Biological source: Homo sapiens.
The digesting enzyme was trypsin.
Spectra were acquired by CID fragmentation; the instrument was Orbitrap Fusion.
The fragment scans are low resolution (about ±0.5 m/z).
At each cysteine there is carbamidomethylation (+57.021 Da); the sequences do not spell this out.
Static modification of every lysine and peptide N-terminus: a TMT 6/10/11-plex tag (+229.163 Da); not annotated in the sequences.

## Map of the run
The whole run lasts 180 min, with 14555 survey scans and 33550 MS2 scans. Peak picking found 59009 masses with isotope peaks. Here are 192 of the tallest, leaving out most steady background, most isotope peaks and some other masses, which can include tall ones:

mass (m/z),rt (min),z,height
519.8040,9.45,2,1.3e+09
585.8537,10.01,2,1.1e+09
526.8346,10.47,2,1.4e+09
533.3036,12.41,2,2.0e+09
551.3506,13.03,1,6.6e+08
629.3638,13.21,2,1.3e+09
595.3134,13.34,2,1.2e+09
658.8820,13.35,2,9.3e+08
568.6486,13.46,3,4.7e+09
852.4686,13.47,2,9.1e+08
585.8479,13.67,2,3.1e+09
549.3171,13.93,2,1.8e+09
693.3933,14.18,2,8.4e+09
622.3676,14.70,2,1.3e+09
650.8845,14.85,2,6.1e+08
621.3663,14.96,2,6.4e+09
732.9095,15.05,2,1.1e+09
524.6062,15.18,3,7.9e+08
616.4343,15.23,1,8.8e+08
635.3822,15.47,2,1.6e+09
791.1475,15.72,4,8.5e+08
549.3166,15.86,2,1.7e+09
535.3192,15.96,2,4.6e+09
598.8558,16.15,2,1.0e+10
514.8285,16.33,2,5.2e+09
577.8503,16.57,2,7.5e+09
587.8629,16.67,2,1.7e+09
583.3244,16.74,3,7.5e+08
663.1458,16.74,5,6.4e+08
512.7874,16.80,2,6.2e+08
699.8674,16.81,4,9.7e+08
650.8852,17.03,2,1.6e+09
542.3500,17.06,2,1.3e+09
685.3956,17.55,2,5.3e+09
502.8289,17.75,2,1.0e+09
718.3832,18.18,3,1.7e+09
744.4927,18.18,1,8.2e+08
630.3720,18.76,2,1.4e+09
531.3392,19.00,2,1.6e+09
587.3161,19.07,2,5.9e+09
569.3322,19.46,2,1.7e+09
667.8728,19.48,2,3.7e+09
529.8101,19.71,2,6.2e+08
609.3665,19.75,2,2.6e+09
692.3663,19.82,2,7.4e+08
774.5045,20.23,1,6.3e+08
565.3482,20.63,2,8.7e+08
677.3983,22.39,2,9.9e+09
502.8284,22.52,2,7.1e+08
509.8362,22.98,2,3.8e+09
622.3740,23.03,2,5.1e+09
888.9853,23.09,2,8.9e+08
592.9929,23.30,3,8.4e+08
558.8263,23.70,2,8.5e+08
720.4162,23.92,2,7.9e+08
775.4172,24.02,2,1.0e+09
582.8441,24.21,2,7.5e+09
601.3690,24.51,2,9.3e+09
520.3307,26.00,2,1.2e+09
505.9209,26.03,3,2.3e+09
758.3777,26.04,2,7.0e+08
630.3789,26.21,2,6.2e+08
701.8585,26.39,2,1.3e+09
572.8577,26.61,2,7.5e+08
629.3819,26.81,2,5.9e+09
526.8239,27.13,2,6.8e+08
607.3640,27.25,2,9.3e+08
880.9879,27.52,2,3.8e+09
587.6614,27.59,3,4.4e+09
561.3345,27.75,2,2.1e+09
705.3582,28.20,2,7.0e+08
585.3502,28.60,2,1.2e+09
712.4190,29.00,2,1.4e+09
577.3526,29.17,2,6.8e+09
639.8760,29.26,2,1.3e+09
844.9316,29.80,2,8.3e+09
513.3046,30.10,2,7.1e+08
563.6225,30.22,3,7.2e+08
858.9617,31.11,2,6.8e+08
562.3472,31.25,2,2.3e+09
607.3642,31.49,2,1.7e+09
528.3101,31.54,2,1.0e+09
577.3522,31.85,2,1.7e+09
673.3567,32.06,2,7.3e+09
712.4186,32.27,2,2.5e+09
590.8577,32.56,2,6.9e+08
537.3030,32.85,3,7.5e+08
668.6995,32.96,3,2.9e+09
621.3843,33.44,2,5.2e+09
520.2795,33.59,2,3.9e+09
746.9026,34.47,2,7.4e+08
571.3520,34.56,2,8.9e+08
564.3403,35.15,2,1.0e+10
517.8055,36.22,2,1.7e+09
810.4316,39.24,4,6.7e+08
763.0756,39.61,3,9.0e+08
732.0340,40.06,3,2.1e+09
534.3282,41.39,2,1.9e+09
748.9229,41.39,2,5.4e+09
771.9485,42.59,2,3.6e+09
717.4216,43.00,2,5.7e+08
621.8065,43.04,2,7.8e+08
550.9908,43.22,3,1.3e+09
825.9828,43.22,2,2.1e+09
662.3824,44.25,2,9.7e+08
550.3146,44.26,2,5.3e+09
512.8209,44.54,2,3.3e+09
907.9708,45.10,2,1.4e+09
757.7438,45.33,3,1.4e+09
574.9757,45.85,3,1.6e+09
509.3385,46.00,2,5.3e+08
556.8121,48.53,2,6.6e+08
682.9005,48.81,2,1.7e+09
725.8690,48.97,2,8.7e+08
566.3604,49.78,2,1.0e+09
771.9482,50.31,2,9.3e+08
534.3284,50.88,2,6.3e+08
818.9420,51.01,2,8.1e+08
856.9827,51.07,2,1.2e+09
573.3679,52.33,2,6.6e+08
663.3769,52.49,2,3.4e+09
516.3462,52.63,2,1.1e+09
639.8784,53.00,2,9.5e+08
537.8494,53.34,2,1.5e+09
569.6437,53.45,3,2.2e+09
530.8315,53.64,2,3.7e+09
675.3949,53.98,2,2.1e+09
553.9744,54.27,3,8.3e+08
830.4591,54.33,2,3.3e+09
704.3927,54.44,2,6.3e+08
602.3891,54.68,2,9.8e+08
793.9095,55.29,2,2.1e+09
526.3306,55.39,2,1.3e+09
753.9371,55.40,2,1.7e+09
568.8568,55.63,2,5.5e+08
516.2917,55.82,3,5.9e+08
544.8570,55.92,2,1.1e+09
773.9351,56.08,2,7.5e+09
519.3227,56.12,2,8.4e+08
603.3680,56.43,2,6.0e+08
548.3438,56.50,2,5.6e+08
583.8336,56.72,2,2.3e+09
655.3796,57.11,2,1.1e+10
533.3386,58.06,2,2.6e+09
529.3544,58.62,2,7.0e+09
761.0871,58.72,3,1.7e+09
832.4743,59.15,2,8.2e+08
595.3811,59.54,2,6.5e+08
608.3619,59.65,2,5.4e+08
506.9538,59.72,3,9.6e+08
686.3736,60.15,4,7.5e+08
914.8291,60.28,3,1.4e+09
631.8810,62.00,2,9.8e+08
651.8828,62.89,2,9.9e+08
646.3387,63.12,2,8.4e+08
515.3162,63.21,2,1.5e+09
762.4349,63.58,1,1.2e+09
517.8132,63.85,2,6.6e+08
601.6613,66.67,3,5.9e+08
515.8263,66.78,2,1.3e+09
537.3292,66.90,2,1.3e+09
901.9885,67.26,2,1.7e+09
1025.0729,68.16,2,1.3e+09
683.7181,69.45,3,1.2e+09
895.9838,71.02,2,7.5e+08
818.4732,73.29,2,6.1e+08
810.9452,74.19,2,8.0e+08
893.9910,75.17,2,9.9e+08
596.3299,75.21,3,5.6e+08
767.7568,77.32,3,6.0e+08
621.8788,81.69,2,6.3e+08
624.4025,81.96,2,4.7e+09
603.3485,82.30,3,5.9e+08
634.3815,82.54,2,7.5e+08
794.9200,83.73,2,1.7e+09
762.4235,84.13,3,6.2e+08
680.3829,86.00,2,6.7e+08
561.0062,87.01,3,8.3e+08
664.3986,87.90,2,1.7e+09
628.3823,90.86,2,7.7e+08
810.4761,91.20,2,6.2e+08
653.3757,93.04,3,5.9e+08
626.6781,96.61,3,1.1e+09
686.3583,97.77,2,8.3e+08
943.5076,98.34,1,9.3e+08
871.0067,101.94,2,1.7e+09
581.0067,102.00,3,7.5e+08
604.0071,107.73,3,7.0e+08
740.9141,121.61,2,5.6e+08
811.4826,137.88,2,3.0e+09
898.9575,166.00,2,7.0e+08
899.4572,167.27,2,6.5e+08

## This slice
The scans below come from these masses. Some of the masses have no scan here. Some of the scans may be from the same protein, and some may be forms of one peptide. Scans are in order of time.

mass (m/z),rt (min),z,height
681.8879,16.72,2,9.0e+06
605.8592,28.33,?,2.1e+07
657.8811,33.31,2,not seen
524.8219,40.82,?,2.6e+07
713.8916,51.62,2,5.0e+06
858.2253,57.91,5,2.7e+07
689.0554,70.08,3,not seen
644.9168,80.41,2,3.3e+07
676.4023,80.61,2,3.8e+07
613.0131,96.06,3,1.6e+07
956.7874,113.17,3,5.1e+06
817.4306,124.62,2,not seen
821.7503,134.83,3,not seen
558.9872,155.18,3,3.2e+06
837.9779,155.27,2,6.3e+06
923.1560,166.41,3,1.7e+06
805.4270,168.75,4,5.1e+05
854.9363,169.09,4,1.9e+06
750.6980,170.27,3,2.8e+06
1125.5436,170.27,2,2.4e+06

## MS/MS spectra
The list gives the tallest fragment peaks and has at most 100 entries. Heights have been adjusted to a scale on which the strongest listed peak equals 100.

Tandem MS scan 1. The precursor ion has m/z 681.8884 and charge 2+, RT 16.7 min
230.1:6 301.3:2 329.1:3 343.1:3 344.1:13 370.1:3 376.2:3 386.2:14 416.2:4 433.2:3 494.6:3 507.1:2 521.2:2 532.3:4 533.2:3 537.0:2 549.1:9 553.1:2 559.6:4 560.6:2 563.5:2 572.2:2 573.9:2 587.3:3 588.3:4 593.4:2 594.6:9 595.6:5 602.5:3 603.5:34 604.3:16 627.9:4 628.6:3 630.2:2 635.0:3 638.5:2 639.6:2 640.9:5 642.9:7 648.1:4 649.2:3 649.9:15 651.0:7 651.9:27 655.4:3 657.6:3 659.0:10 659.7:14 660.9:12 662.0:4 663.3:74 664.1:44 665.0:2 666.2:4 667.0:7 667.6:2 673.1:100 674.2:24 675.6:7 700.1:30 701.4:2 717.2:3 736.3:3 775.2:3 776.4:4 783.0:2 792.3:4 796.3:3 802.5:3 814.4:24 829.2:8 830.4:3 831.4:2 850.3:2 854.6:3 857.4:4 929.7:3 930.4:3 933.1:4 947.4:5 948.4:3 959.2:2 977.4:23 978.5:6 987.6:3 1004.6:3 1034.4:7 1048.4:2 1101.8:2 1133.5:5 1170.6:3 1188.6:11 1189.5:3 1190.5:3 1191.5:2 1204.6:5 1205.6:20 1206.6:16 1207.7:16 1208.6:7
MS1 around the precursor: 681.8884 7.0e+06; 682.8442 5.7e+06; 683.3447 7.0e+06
Sequence: RYPPGTSLSR
Probability: 40%
Alternative assignments: TSNNGGGLGK, 20%
More than one sequence is compatible with the scan.
Identified fragments (first sequence): 717.2 (y7), 814.4 (y8), 977.4 (y9), 386.2 (b1), 549.1 (b2), 1188.6 (b9), 796.3 (y8-H2O), 532.3 (b2-NH3), 1170.6 (b9-H2O), 521.2 (a2), 673.1 (prec-H2O(2+)), 978.5 (y9 13C), 1189.5 (b9 13C)

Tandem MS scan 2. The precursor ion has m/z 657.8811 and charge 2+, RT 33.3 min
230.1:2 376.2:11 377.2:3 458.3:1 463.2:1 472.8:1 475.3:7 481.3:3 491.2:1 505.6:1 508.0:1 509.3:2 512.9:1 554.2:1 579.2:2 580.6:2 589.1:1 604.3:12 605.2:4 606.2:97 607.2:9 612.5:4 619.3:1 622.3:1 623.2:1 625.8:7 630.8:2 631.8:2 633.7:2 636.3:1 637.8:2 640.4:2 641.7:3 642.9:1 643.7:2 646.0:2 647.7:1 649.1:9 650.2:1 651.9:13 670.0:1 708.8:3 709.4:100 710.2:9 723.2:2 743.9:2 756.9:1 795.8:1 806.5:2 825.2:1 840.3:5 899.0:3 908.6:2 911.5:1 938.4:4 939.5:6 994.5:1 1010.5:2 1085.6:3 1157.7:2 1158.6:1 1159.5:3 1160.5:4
Sequence: FNDPHVK
Probability: 99%
Protein: U5 small nuclear ribonucleoprotein 200 kDa helicase (SNRNP200, O75643)
Identified fragments: 376.2 (y1), 475.3 (y2), 612.5 (y3), 709.4 (y4), 938.4 (y6), 377.2 (b1), 606.2 (b3), 840.3 (b5), 939.5 (b6), 649.1 (prec-H2O(2+)), 607.2 (b3 13C)

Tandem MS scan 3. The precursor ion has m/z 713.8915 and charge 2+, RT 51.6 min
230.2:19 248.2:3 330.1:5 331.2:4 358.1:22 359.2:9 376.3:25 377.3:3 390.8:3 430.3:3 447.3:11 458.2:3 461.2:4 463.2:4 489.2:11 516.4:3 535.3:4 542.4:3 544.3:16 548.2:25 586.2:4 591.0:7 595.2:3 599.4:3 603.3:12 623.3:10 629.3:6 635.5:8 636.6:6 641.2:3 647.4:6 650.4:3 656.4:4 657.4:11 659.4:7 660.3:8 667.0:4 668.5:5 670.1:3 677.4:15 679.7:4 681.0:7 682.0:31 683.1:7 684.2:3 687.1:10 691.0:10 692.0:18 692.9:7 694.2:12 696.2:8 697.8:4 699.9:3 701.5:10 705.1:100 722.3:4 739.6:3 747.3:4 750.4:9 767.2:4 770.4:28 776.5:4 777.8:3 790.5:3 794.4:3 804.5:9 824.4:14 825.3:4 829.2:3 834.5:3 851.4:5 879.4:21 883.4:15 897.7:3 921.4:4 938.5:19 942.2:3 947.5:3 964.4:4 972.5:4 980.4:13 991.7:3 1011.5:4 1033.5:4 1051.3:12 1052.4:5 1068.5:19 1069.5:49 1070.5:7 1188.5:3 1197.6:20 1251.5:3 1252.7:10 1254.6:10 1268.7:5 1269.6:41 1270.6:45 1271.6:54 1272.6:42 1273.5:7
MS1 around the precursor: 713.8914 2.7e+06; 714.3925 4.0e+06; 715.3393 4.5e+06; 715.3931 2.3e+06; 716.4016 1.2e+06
Sequence: EGQIFCSK
Probability: 99%
Protein: Serine/threonine-protein kinase DCLK2 (DCLK2, Q8N568)
Identified fragments: 376.3 (y1), 463.2 (y2), 623.3 (y3), 770.4 (y4), 883.4 (y5), 1011.5 (y6), 1068.5 (y7), 359.2 (b1), 544.3 (b3), 657.4 (b4), 804.5 (b5), 964.4 (b6), 1051.3 (b7), 947.5 (b6-NH3), 1033.5 (b7-H2O), 629.3 (a4), 776.5 (a5), 705.1 (prec-H2O(2+)), 377.3 (y1 13C), 1052.4 (b7 13C)

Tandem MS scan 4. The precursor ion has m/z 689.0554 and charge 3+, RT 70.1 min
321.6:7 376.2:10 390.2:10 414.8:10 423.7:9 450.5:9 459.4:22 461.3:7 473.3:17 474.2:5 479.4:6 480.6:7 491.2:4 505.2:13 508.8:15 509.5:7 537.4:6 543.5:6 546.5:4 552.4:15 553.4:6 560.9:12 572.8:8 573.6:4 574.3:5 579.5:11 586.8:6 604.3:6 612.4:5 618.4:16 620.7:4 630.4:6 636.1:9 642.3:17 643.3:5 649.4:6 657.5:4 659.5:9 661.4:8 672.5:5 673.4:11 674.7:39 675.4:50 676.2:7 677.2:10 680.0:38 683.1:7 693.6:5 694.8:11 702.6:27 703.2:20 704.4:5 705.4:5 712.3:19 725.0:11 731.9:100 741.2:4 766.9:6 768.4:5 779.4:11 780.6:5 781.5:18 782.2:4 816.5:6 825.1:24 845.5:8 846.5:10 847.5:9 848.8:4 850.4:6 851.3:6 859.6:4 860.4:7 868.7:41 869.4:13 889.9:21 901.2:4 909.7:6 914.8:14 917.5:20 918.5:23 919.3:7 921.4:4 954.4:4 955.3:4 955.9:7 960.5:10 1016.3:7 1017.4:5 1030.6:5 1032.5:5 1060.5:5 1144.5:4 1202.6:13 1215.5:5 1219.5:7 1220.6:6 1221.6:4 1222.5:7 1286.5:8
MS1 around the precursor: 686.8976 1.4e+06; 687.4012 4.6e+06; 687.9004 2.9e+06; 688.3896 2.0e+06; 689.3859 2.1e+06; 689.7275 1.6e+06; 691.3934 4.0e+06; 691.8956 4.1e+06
Sequence: FLNVQELAAAHHEK
Probability: 90%
Protein: Spectrin alpha chain, erythrocytic 1 (SPTA1, P02549)
Identified fragments: 376.2 (y1), 505.2 (y2), 642.3 (y3), 779.4 (y4), 390.2 (y4(2+)), 850.4 (y5), 921.4 (y6), 604.3 (b3), 960.5 (b6), 1144.5 (b8), 572.8 (b8(2+)), 1215.5 (b9), 1286.5 (b10), 712.3 (b11(2+)), 675.4 (a4), 703.2 (b4 or b11-H2O(2+)), 643.3 (y3 13C)

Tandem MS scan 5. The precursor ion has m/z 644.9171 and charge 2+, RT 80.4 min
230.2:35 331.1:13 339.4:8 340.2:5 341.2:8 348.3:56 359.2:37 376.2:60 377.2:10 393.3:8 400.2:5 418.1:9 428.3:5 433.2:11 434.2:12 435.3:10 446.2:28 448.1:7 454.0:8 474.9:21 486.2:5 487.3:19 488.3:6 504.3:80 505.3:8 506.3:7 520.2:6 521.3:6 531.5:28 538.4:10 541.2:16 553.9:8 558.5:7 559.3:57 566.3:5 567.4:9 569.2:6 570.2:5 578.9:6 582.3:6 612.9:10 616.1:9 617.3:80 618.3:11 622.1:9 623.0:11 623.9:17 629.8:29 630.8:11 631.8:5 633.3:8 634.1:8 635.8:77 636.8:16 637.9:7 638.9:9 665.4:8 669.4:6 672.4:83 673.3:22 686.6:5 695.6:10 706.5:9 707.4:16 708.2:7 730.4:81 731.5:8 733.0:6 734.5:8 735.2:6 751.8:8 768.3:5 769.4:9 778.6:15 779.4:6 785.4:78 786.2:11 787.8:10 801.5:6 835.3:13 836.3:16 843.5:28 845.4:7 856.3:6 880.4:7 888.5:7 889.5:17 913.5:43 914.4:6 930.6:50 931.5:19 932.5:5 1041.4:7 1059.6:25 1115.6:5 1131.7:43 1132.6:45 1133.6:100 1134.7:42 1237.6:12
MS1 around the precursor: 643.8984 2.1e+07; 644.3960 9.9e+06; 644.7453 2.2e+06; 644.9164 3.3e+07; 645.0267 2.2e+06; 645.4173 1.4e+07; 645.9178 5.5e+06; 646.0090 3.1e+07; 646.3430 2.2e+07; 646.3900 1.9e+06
Sequence: ESLLLQK
Probability: 99%
Protein: Spectrin alpha chain, erythrocytic 1 (SPTA1, P02549)
Identified fragments: 376.2 (y1), 504.3 (y2), 617.3 (y3), 730.4 (y4), 843.5 (y5), 930.6 (y6), 359.2 (b1), 446.2 (b2), 559.3 (b3), 672.4 (b4), 785.4 (b5), 913.5 (b6), 486.2 (y2-H2O), 487.3 (y2-NH3), 428.3 (b2-H2O), 541.2 (b3-H2O), 331.1 (a1), 418.1 (a2), 635.8 (prec-H2O(2+)), 377.2 (y1 13C), 488.3 (y2-NH3 13C), 505.3 (y2 13C), 618.3 (y3 13C), 673.3 (b4 13C), 731.5 (y4 13C), 914.4 (b6 13C), 931.5 (y6 13C)

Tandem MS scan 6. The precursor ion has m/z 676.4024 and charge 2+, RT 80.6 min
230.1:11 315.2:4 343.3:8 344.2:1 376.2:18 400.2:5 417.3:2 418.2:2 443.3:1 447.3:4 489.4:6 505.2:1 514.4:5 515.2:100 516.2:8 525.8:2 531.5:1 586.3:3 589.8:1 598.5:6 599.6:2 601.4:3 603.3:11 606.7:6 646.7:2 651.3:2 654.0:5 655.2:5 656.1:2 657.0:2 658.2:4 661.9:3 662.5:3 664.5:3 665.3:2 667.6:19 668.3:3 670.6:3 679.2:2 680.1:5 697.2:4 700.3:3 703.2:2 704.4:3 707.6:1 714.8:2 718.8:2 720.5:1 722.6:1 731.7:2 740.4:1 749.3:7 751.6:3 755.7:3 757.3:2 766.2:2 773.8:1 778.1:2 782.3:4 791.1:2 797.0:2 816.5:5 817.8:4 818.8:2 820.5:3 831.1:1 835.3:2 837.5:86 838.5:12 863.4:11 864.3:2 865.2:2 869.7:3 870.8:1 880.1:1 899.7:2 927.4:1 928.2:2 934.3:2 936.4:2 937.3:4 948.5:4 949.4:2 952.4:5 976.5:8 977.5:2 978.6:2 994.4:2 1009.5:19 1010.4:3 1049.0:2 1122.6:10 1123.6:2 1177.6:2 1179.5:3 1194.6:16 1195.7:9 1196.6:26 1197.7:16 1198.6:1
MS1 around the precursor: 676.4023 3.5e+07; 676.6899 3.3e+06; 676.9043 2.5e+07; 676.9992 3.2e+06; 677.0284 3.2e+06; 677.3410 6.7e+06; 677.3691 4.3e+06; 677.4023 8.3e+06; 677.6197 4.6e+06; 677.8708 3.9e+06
Sequence: LGDYANLK
Probability: 99%
Protein: Spectrin alpha chain, erythrocytic 1 (SPTA1, P02549)
Identified fragments: 376.2 (y1), 489.4 (y2), 603.3 (y3), 837.5 (y5), 1009.5 (y7), 343.3 (b1), 400.2 (b2), 515.2 (b3), 749.3 (b5), 863.4 (b6), 976.5 (b7), 586.3 (y3-NH3), 315.2 (a1), 948.5 (a7), 667.6 (prec-H2O(2+)), 516.2 (b3 13C), 838.5 (y5 13C), 864.3 (b6 13C), 977.5 (b7 13C), 1010.4 (y7 13C)

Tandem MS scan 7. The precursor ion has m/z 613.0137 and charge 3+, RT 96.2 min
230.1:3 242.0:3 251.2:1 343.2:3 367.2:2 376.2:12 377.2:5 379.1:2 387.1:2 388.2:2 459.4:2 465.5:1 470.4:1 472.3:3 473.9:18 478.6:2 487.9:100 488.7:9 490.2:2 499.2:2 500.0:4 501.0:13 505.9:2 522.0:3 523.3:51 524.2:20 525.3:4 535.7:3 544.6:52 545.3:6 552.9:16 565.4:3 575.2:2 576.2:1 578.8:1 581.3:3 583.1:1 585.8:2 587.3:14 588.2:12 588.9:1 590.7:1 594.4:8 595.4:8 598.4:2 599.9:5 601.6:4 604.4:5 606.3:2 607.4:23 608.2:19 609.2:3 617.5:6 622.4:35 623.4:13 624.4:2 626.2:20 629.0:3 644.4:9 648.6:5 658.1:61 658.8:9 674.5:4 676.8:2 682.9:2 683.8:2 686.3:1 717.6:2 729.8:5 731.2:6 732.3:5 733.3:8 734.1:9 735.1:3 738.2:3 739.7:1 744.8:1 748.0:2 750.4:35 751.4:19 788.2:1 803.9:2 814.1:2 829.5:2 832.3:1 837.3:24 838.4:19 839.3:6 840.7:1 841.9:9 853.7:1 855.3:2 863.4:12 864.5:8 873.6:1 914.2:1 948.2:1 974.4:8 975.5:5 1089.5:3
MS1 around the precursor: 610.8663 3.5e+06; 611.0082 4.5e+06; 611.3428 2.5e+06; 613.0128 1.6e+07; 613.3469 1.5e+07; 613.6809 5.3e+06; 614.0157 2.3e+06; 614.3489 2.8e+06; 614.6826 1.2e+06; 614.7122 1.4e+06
Sequence: LEDSYHLQVFK
Probability: 99%
Protein: Spectrin alpha chain, erythrocytic 1 (SPTA1, P02549)
Identified fragments: 376.2 (y1), 523.3 (y2), 622.4 (y3), 750.4 (y4), 863.4 (y5), 501.0 (y6(2+)), 626.2 (y8(2+)), 748.0 (y10(2+)), 343.2 (b1), 472.3 (b2), 587.3 (b3), 837.3 (b5), 974.4 (b6), 487.9 (b6(2+)), 544.6 (b7(2+)), 658.1 (b9(2+)), 731.2 (b10(2+)), 604.4 (y3-H2O), 733.3 (y4-NH3), 524.2 (y2 13C), 623.4 (y3 13C), 751.4 (y4 13C), 864.5 (y5 13C), 975.5 (b6 13C)

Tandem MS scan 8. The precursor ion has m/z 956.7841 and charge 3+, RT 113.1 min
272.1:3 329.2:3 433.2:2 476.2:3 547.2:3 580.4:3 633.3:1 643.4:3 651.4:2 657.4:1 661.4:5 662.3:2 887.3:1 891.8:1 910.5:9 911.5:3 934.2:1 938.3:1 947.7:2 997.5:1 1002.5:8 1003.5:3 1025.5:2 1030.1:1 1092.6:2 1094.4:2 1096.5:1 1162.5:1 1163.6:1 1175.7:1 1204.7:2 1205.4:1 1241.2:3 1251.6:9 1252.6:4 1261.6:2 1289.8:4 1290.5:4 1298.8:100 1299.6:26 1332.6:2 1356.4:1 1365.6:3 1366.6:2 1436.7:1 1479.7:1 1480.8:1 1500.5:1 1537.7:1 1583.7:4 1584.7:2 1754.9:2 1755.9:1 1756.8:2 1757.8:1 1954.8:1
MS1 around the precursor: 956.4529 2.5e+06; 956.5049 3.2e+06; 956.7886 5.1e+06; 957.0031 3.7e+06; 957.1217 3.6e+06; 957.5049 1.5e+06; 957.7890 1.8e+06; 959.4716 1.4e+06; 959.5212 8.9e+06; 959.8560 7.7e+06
Sequence: QALTPEQVSFCATHMQQYMDPR as its M+1 isotope
Probability: 70%
Alternative assignments: QALTPEQVSFCATHMQQ[+0.9840]YMDPR, 20%; QALTPEQVSFCATHMQ[+0.9840]QYMDPR, 10%
Either deamidation, or the instrument picked a heavier isotope.
Protein: Spectrin alpha chain, erythrocytic 1 (SPTA1, P02549)
Identified fragments (first sequence): 272.1 (y2), 1537.7 (y12), 643.4 (b4), 1094.4 (b17(2+)), 1241.2 (b19(2+)), 1298.8 (b20(2+))

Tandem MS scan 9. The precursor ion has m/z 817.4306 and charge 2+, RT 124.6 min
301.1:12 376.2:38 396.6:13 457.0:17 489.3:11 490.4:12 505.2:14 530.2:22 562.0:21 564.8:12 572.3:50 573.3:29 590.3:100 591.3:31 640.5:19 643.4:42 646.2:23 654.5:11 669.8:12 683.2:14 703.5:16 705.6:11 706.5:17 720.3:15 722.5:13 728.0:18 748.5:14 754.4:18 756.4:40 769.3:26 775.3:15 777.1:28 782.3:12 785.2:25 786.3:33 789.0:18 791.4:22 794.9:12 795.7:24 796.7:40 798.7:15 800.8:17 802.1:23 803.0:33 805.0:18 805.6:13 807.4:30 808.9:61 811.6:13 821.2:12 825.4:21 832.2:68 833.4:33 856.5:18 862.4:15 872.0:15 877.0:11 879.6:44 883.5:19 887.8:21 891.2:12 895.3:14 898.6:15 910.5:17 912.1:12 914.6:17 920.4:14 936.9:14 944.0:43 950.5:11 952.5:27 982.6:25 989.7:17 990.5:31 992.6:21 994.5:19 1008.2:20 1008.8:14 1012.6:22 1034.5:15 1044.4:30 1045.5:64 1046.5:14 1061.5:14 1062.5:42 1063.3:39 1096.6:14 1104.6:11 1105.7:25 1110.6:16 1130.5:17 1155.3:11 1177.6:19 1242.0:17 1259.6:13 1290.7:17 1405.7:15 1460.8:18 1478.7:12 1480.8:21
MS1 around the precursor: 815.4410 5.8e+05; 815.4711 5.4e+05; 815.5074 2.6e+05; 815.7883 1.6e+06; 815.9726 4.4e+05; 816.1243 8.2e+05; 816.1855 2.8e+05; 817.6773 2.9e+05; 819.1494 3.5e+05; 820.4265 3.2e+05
Sequence: VQDFIPDTWQR
Probability: 95%
Protein: Probable ATP-dependent RNA helicase DDX60 (DDX60, Q8IY21)
Identified fragments: 489.3 (y3), 590.3 (y4), 1062.5 (y8), 1177.6 (y9), 572.3 (b3), 1045.5 (y8-NH3), 591.3 (y4 13C), 1046.5 (y8-NH3 13C)

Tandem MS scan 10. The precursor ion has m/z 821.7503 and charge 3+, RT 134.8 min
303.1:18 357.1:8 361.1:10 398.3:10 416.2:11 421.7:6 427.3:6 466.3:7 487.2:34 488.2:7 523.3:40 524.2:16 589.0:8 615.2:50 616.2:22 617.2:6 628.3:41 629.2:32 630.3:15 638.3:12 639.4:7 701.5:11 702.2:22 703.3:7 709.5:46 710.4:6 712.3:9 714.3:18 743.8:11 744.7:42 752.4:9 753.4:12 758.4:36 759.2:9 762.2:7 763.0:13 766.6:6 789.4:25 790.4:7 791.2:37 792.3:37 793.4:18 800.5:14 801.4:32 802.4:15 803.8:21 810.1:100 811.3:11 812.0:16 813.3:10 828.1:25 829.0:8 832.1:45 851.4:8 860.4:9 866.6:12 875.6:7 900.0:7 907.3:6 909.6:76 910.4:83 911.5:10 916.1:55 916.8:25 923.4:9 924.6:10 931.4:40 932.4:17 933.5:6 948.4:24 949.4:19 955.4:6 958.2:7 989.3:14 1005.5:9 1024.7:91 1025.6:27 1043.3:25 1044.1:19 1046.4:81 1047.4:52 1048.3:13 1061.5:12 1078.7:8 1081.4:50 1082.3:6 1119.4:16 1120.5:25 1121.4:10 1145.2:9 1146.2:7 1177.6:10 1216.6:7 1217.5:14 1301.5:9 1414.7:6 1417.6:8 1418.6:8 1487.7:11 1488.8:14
Sequence: CQALSAADPGSDLFSVQALQR
Probability: 90%
Protein: Spectrin alpha chain, erythrocytic 1 (SPTA1, P02549)
Identified fragments: 303.1 (y2), 416.2 (y3), 487.2 (y4), 615.2 (y5), 714.3 (y6), 801.4 (y7), 948.4 (y8), 1061.5 (y9), 589.0 (y10(2+)), 1417.6 (y13), 709.5 (y13(2+)), 789.4 (b5), 860.4 (b6), 931.4 (b7), 1046.4 (b8), 758.4 (b13(2+)), 832.1 (b14(2+)), 875.6 (b15(2+)), 1024.7 (b18(2+)), 1081.4 (b19(2+)), 1145.2 (b20(2+)), 916.1 (b16-H2O(2+)), 702.2 (b4 or b12(2+)), 488.2 (y4 13C), 616.2 (y5 13C), 790.4 (b5 13C), 932.4 (b7 13C), 1047.4 (b8 13C), 1418.6 (y13 13C)

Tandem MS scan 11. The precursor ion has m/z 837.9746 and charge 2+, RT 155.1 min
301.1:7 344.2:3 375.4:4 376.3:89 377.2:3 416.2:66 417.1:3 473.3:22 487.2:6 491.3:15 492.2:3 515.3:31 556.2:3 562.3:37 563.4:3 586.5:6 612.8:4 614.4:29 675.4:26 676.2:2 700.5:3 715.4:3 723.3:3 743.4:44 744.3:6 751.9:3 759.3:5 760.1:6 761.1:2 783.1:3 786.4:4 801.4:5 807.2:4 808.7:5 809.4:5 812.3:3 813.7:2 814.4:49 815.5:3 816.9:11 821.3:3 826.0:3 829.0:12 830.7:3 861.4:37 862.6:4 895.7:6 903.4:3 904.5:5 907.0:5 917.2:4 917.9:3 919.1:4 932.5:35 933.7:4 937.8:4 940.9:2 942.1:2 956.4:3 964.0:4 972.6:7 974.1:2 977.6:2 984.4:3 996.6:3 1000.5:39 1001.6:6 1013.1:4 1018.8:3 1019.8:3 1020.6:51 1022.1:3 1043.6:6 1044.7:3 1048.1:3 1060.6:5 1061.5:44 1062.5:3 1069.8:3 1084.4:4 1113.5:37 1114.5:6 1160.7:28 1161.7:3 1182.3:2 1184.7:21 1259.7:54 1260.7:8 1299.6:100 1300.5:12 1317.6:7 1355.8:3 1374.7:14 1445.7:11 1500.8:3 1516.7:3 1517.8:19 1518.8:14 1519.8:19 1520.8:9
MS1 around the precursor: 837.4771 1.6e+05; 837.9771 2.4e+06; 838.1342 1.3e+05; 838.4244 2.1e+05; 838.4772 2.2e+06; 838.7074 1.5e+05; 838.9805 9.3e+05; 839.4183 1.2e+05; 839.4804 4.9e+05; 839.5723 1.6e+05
Sequence: ADVVEAWIADK
Probability: 99%
Protein: Spectrin alpha chain, erythrocytic 1 (SPTA1, P02549)
Identified fragments: 376.3 (y1), 491.3 (y2), 562.3 (y3), 675.4 (y4), 861.4 (y5), 932.5 (y6), 1061.5 (y7), 1160.7 (y8), 1259.7 (y9), 1374.7 (y10), 301.1 (b1), 416.2 (b2), 515.3 (b3), 614.4 (b4), 743.4 (b5), 814.4 (b6), 1000.5 (b7), 1113.5 (b8), 1184.7 (b9), 1299.6 (b10), 473.3 (y2-H2O), 1043.6 (y7-H2O), 487.2 (a3), 715.4 (a5), 786.4 (a6), 829.0 (prec-H2O(2+)), 377.2 (y1 13C), 417.1 (b2 13C), 492.2 (y2 13C), 563.4 (y3 13C), 744.3 (b5 13C), 815.5 (b6 13C), 862.6 (y5 13C), 933.7 (y6 13C), 1001.6 (b7 13C), 1044.7 (y7-H2O 13C), 1062.5 (y7 13C), 1114.5 (b8 13C), 1161.7 (y8 13C), 1260.7 (y9 13C), 1300.5 (b10 13C)

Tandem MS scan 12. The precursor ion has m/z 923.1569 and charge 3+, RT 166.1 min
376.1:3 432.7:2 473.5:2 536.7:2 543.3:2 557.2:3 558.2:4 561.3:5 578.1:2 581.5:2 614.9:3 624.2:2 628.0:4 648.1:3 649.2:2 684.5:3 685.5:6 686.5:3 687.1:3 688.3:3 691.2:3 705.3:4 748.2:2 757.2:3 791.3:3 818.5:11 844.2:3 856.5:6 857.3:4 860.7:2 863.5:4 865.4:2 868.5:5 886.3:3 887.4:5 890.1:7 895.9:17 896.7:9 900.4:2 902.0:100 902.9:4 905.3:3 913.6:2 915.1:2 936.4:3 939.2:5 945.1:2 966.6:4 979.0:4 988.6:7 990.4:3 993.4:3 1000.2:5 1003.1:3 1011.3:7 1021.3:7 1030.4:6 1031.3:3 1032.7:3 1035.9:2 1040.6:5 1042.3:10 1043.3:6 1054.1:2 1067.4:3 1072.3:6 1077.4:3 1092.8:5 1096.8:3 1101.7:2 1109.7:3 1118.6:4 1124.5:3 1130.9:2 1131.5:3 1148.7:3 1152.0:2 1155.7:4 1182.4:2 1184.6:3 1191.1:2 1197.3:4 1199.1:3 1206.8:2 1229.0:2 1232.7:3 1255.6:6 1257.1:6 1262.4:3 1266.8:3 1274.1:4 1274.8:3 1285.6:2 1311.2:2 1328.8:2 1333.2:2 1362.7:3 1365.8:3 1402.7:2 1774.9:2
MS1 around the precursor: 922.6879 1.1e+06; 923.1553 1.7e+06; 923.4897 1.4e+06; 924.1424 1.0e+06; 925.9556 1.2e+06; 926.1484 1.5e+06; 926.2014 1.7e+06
Sequence: none found

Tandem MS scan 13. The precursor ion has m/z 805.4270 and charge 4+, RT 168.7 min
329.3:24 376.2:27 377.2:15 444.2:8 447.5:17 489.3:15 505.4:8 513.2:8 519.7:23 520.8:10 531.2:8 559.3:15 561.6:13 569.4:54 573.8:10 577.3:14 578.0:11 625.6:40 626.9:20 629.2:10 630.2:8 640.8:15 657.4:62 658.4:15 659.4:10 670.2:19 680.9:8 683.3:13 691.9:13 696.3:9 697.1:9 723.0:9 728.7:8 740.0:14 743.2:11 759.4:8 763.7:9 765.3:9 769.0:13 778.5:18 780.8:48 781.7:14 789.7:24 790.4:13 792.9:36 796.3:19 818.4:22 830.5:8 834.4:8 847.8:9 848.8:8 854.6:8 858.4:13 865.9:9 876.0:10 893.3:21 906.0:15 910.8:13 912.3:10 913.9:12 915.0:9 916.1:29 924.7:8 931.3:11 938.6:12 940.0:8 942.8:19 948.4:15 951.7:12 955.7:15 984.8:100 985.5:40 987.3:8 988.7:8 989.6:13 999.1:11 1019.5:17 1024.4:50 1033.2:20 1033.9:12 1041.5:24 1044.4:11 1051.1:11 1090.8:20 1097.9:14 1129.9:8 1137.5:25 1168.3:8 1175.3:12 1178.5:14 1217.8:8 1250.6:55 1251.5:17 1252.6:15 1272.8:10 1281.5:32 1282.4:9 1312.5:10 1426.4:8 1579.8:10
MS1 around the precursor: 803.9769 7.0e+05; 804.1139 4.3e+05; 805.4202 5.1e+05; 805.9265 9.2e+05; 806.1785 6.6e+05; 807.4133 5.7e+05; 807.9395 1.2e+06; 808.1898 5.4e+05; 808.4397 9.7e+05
Sequence: TEFTQGMILPTMNGESVDPVGQPALK
Probability: 99%
Protein: Activator of 90 kDa heat shock protein ATPase homolog 1 (AHSA1, O95433)
Identified fragments: 376.2 (y1), 489.3 (y2), 657.4 (y4), 329.3 (y4(2+)), 519.7 (y8(2+)), 577.3 (y9(2+)), 626.9 (y10(2+)), 763.7 (y13(2+)), 984.8 (y17(2+)), 1041.5 (y18(2+)), 893.3 (b6), 1024.4 (b7), 1137.5 (b8), 569.4 (b8(2+)), 1250.6 (b9), 1579.8 (b12), 847.8 (b13(2+)), 876.0 (b14(2+)), 1033.9 (b17(2+)), 1281.5 (b22(2+)), 818.4 (b5-H2O), 658.4 (y4 13C), 1251.5 (b9 13C)

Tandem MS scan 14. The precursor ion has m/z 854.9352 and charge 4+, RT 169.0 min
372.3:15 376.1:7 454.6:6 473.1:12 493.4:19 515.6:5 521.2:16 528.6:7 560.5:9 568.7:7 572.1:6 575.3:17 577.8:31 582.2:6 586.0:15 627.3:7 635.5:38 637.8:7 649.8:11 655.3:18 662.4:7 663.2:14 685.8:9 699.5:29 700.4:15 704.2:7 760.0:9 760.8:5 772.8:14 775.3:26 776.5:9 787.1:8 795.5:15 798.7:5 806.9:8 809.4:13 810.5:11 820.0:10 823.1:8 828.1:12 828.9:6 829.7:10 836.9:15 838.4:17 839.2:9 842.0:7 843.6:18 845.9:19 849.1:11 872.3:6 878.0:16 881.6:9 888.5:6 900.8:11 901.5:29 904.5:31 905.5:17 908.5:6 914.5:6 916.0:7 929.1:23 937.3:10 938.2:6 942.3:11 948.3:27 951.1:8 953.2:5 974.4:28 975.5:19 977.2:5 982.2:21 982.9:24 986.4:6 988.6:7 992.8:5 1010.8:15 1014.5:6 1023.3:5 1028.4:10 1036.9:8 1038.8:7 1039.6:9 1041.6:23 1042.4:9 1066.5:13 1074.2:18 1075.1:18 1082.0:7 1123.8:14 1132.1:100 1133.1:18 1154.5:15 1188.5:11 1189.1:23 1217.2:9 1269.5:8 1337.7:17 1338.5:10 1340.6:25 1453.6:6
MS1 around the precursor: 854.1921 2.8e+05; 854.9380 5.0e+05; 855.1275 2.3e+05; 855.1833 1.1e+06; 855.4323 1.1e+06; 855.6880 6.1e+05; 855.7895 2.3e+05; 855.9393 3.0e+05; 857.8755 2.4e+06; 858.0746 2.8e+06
Sequence: RQNDLEANVQFQQYLADLHEAETWIR
Probability: 99%
Protein: Spectrin alpha chain, erythrocytic 1 (SPTA1, P02549)
Identified fragments: 575.3 (y4), 704.2 (y5), 775.3 (y6), 904.5 (y7), 1041.6 (y8), 1154.5 (y9), 577.8 (y9(2+)), 1340.6 (y11), 1453.6 (y12), 937.3 (y15(2+)), 1010.8 (y16(2+)), 1337.7 (y22(2+)), 372.3 (b4(2+)), 493.4 (b6(2+)), 586.0 (b8(2+)), 699.5 (b10(2+)), 836.9 (b12(2+)), 1132.1 (b17(2+)), 1189.1 (b18(2+)), 948.3 (b22(3+)), 635.5 (b9(2+) or y10(2+)), 838.4 (b5-H2O or b19(3+)), 1269.5 (y10 or b9), 776.5 (y6 13C), 905.5 (y7 13C), 1042.4 (y8 13C)

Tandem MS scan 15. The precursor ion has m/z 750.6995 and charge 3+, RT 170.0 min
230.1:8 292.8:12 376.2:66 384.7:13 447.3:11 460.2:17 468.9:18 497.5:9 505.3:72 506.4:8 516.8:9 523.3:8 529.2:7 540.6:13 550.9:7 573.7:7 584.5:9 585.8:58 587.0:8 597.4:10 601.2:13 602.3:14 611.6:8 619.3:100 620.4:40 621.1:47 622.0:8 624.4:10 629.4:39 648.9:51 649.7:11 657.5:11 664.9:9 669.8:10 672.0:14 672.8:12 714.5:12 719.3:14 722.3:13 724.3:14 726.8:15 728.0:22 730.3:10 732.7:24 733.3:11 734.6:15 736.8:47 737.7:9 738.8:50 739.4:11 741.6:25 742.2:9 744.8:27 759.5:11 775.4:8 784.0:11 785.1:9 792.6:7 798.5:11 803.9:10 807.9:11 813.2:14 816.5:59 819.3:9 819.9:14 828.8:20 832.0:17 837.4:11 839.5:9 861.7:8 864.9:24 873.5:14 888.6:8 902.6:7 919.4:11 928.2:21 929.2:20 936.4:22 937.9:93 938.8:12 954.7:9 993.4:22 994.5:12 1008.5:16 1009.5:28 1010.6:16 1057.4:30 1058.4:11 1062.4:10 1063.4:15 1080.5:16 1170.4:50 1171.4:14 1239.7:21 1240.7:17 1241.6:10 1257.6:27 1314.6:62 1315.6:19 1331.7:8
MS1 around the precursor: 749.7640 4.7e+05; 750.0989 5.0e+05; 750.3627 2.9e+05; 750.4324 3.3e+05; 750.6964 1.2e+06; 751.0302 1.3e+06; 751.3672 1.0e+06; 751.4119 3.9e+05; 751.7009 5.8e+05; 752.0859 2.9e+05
Sequence: FSSDFDELSGWMNEK
Probability: 99%
Protein: Spectrin alpha chain, erythrocytic 1 (SPTA1, P02549)
Identified fragments: 376.2 (y1), 505.3 (y2), 619.3 (y3), 936.4 (y5), 468.9 (y5(2+)), 993.4 (y6), 1080.5 (y7), 597.4 (y8(2+)), 719.3 (y10(2+)), 1057.4 (b7), 529.2 (b7(2+)), 1170.4 (b8), 585.8 (b8(2+)), 1257.6 (b9), 629.4 (b9(2+)), 1314.6 (b10), 816.5 (b12(2+)), 873.5 (b13(2+)), 602.3 (y3-NH3), 733.3 (y4-NH3), 919.4 (y5-NH3), 648.9 (b10-H2O(2+)), 523.3 (a3), 937.9 (b14(2+) or y14(2+)), 744.8 (prec-H2O(3+)), 506.4 (y2 13C), 620.4 (y3 13C), 994.5 (y6 13C), 1058.4 (b7 13C), 1171.4 (b8 13C), 1315.6 (b10 13C)

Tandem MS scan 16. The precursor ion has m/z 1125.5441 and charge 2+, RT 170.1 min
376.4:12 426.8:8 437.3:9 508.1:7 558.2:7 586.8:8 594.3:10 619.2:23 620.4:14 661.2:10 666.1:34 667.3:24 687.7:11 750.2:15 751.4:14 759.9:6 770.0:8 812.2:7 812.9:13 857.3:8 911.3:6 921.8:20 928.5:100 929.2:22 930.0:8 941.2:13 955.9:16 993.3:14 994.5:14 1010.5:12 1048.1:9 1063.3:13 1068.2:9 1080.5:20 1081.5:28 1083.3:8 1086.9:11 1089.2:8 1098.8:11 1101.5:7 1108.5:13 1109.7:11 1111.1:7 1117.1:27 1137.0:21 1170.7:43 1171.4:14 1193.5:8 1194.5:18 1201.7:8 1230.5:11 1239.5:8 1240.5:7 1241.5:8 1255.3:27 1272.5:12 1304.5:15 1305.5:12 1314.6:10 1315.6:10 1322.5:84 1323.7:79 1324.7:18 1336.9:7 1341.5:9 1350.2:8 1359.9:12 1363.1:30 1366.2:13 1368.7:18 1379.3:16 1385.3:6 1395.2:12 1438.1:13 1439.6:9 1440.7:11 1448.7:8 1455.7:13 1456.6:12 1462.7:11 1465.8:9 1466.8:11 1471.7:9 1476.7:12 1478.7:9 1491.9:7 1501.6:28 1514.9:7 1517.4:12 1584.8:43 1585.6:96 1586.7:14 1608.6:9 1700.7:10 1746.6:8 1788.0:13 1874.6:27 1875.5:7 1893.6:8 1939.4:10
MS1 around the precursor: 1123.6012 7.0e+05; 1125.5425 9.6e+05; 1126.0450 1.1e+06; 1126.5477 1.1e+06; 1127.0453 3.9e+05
Same neutral mass as scan 15, in a different charge state and at about the same time. Shared peaks include that scan's b8, b10, y1, y3, y6 and y7.
Sequence: FSSDFDELSGWMNEK
Probability: 99%
Protein: Spectrin alpha chain, erythrocytic 1 (SPTA1, P02549)
Identified fragments: 376.4 (y1), 619.2 (y3), 750.2 (y4), 993.3 (y6), 1080.5 (y7), 1193.5 (y8), 1322.5 (y9), 1584.8 (y11), 666.1 (b4), 928.5 (b6), 1170.7 (b8), 1314.6 (b10), 1874.6 (b14), 911.3 (b6-NH3), 1239.5 (b9-H2O), 1240.5 (b9-H2O 13C), 1315.6 (b10 13C), 1323.7 (y9 13C), 1875.5 (b14 13C)

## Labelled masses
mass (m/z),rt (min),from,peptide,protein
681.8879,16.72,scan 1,RYPPGTSLSR (only a guess),-
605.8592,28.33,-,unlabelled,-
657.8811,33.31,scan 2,FNDPHVK,SNRNP200
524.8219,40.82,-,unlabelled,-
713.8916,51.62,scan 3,EGQIFCSK,DCLK2
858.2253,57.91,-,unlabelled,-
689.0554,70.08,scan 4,FLNVQELAAAHHEK,SPTA1
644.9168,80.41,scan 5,ESLLLQK,SPTA1
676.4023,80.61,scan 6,LGDYANLK,SPTA1
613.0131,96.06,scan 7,LEDSYHLQVFK,SPTA1
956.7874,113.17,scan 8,QALTPEQVSFCATHMQQYMDPR as its M+1 isotope (uncertain),SPTA1
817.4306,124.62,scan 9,VQDFIPDTWQR,DDX60
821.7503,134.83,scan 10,CQALSAADPGSDLFSVQALQR,SPTA1
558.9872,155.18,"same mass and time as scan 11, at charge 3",ADVVEAWIADK,SPTA1
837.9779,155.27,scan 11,ADVVEAWIADK,SPTA1
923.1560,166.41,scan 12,unlabelled,-
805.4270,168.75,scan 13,TEFTQGMILPTMNGESVDPVGQPALK,AHSA1
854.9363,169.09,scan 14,RQNDLEANVQFQQYLADLHEAETWIR,SPTA1
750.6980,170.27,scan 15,FSSDFDELSGWMNEK,SPTA1
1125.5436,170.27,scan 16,FSSDFDELSGWMNEK,SPTA1

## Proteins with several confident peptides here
- Scans 4, 5, 6, 7, 8, 10, 11, 14, 15 and 16: 9 peptides of Spectrin alpha chain, erythrocytic 1 (SPTA1, P02549). These scans cover residues 49-59, 375-389, 580-586, 891-916, 1203-1223, 1496-1503, 1695-1708, 1937-1947 and 2378-2399 of its 2419 residues.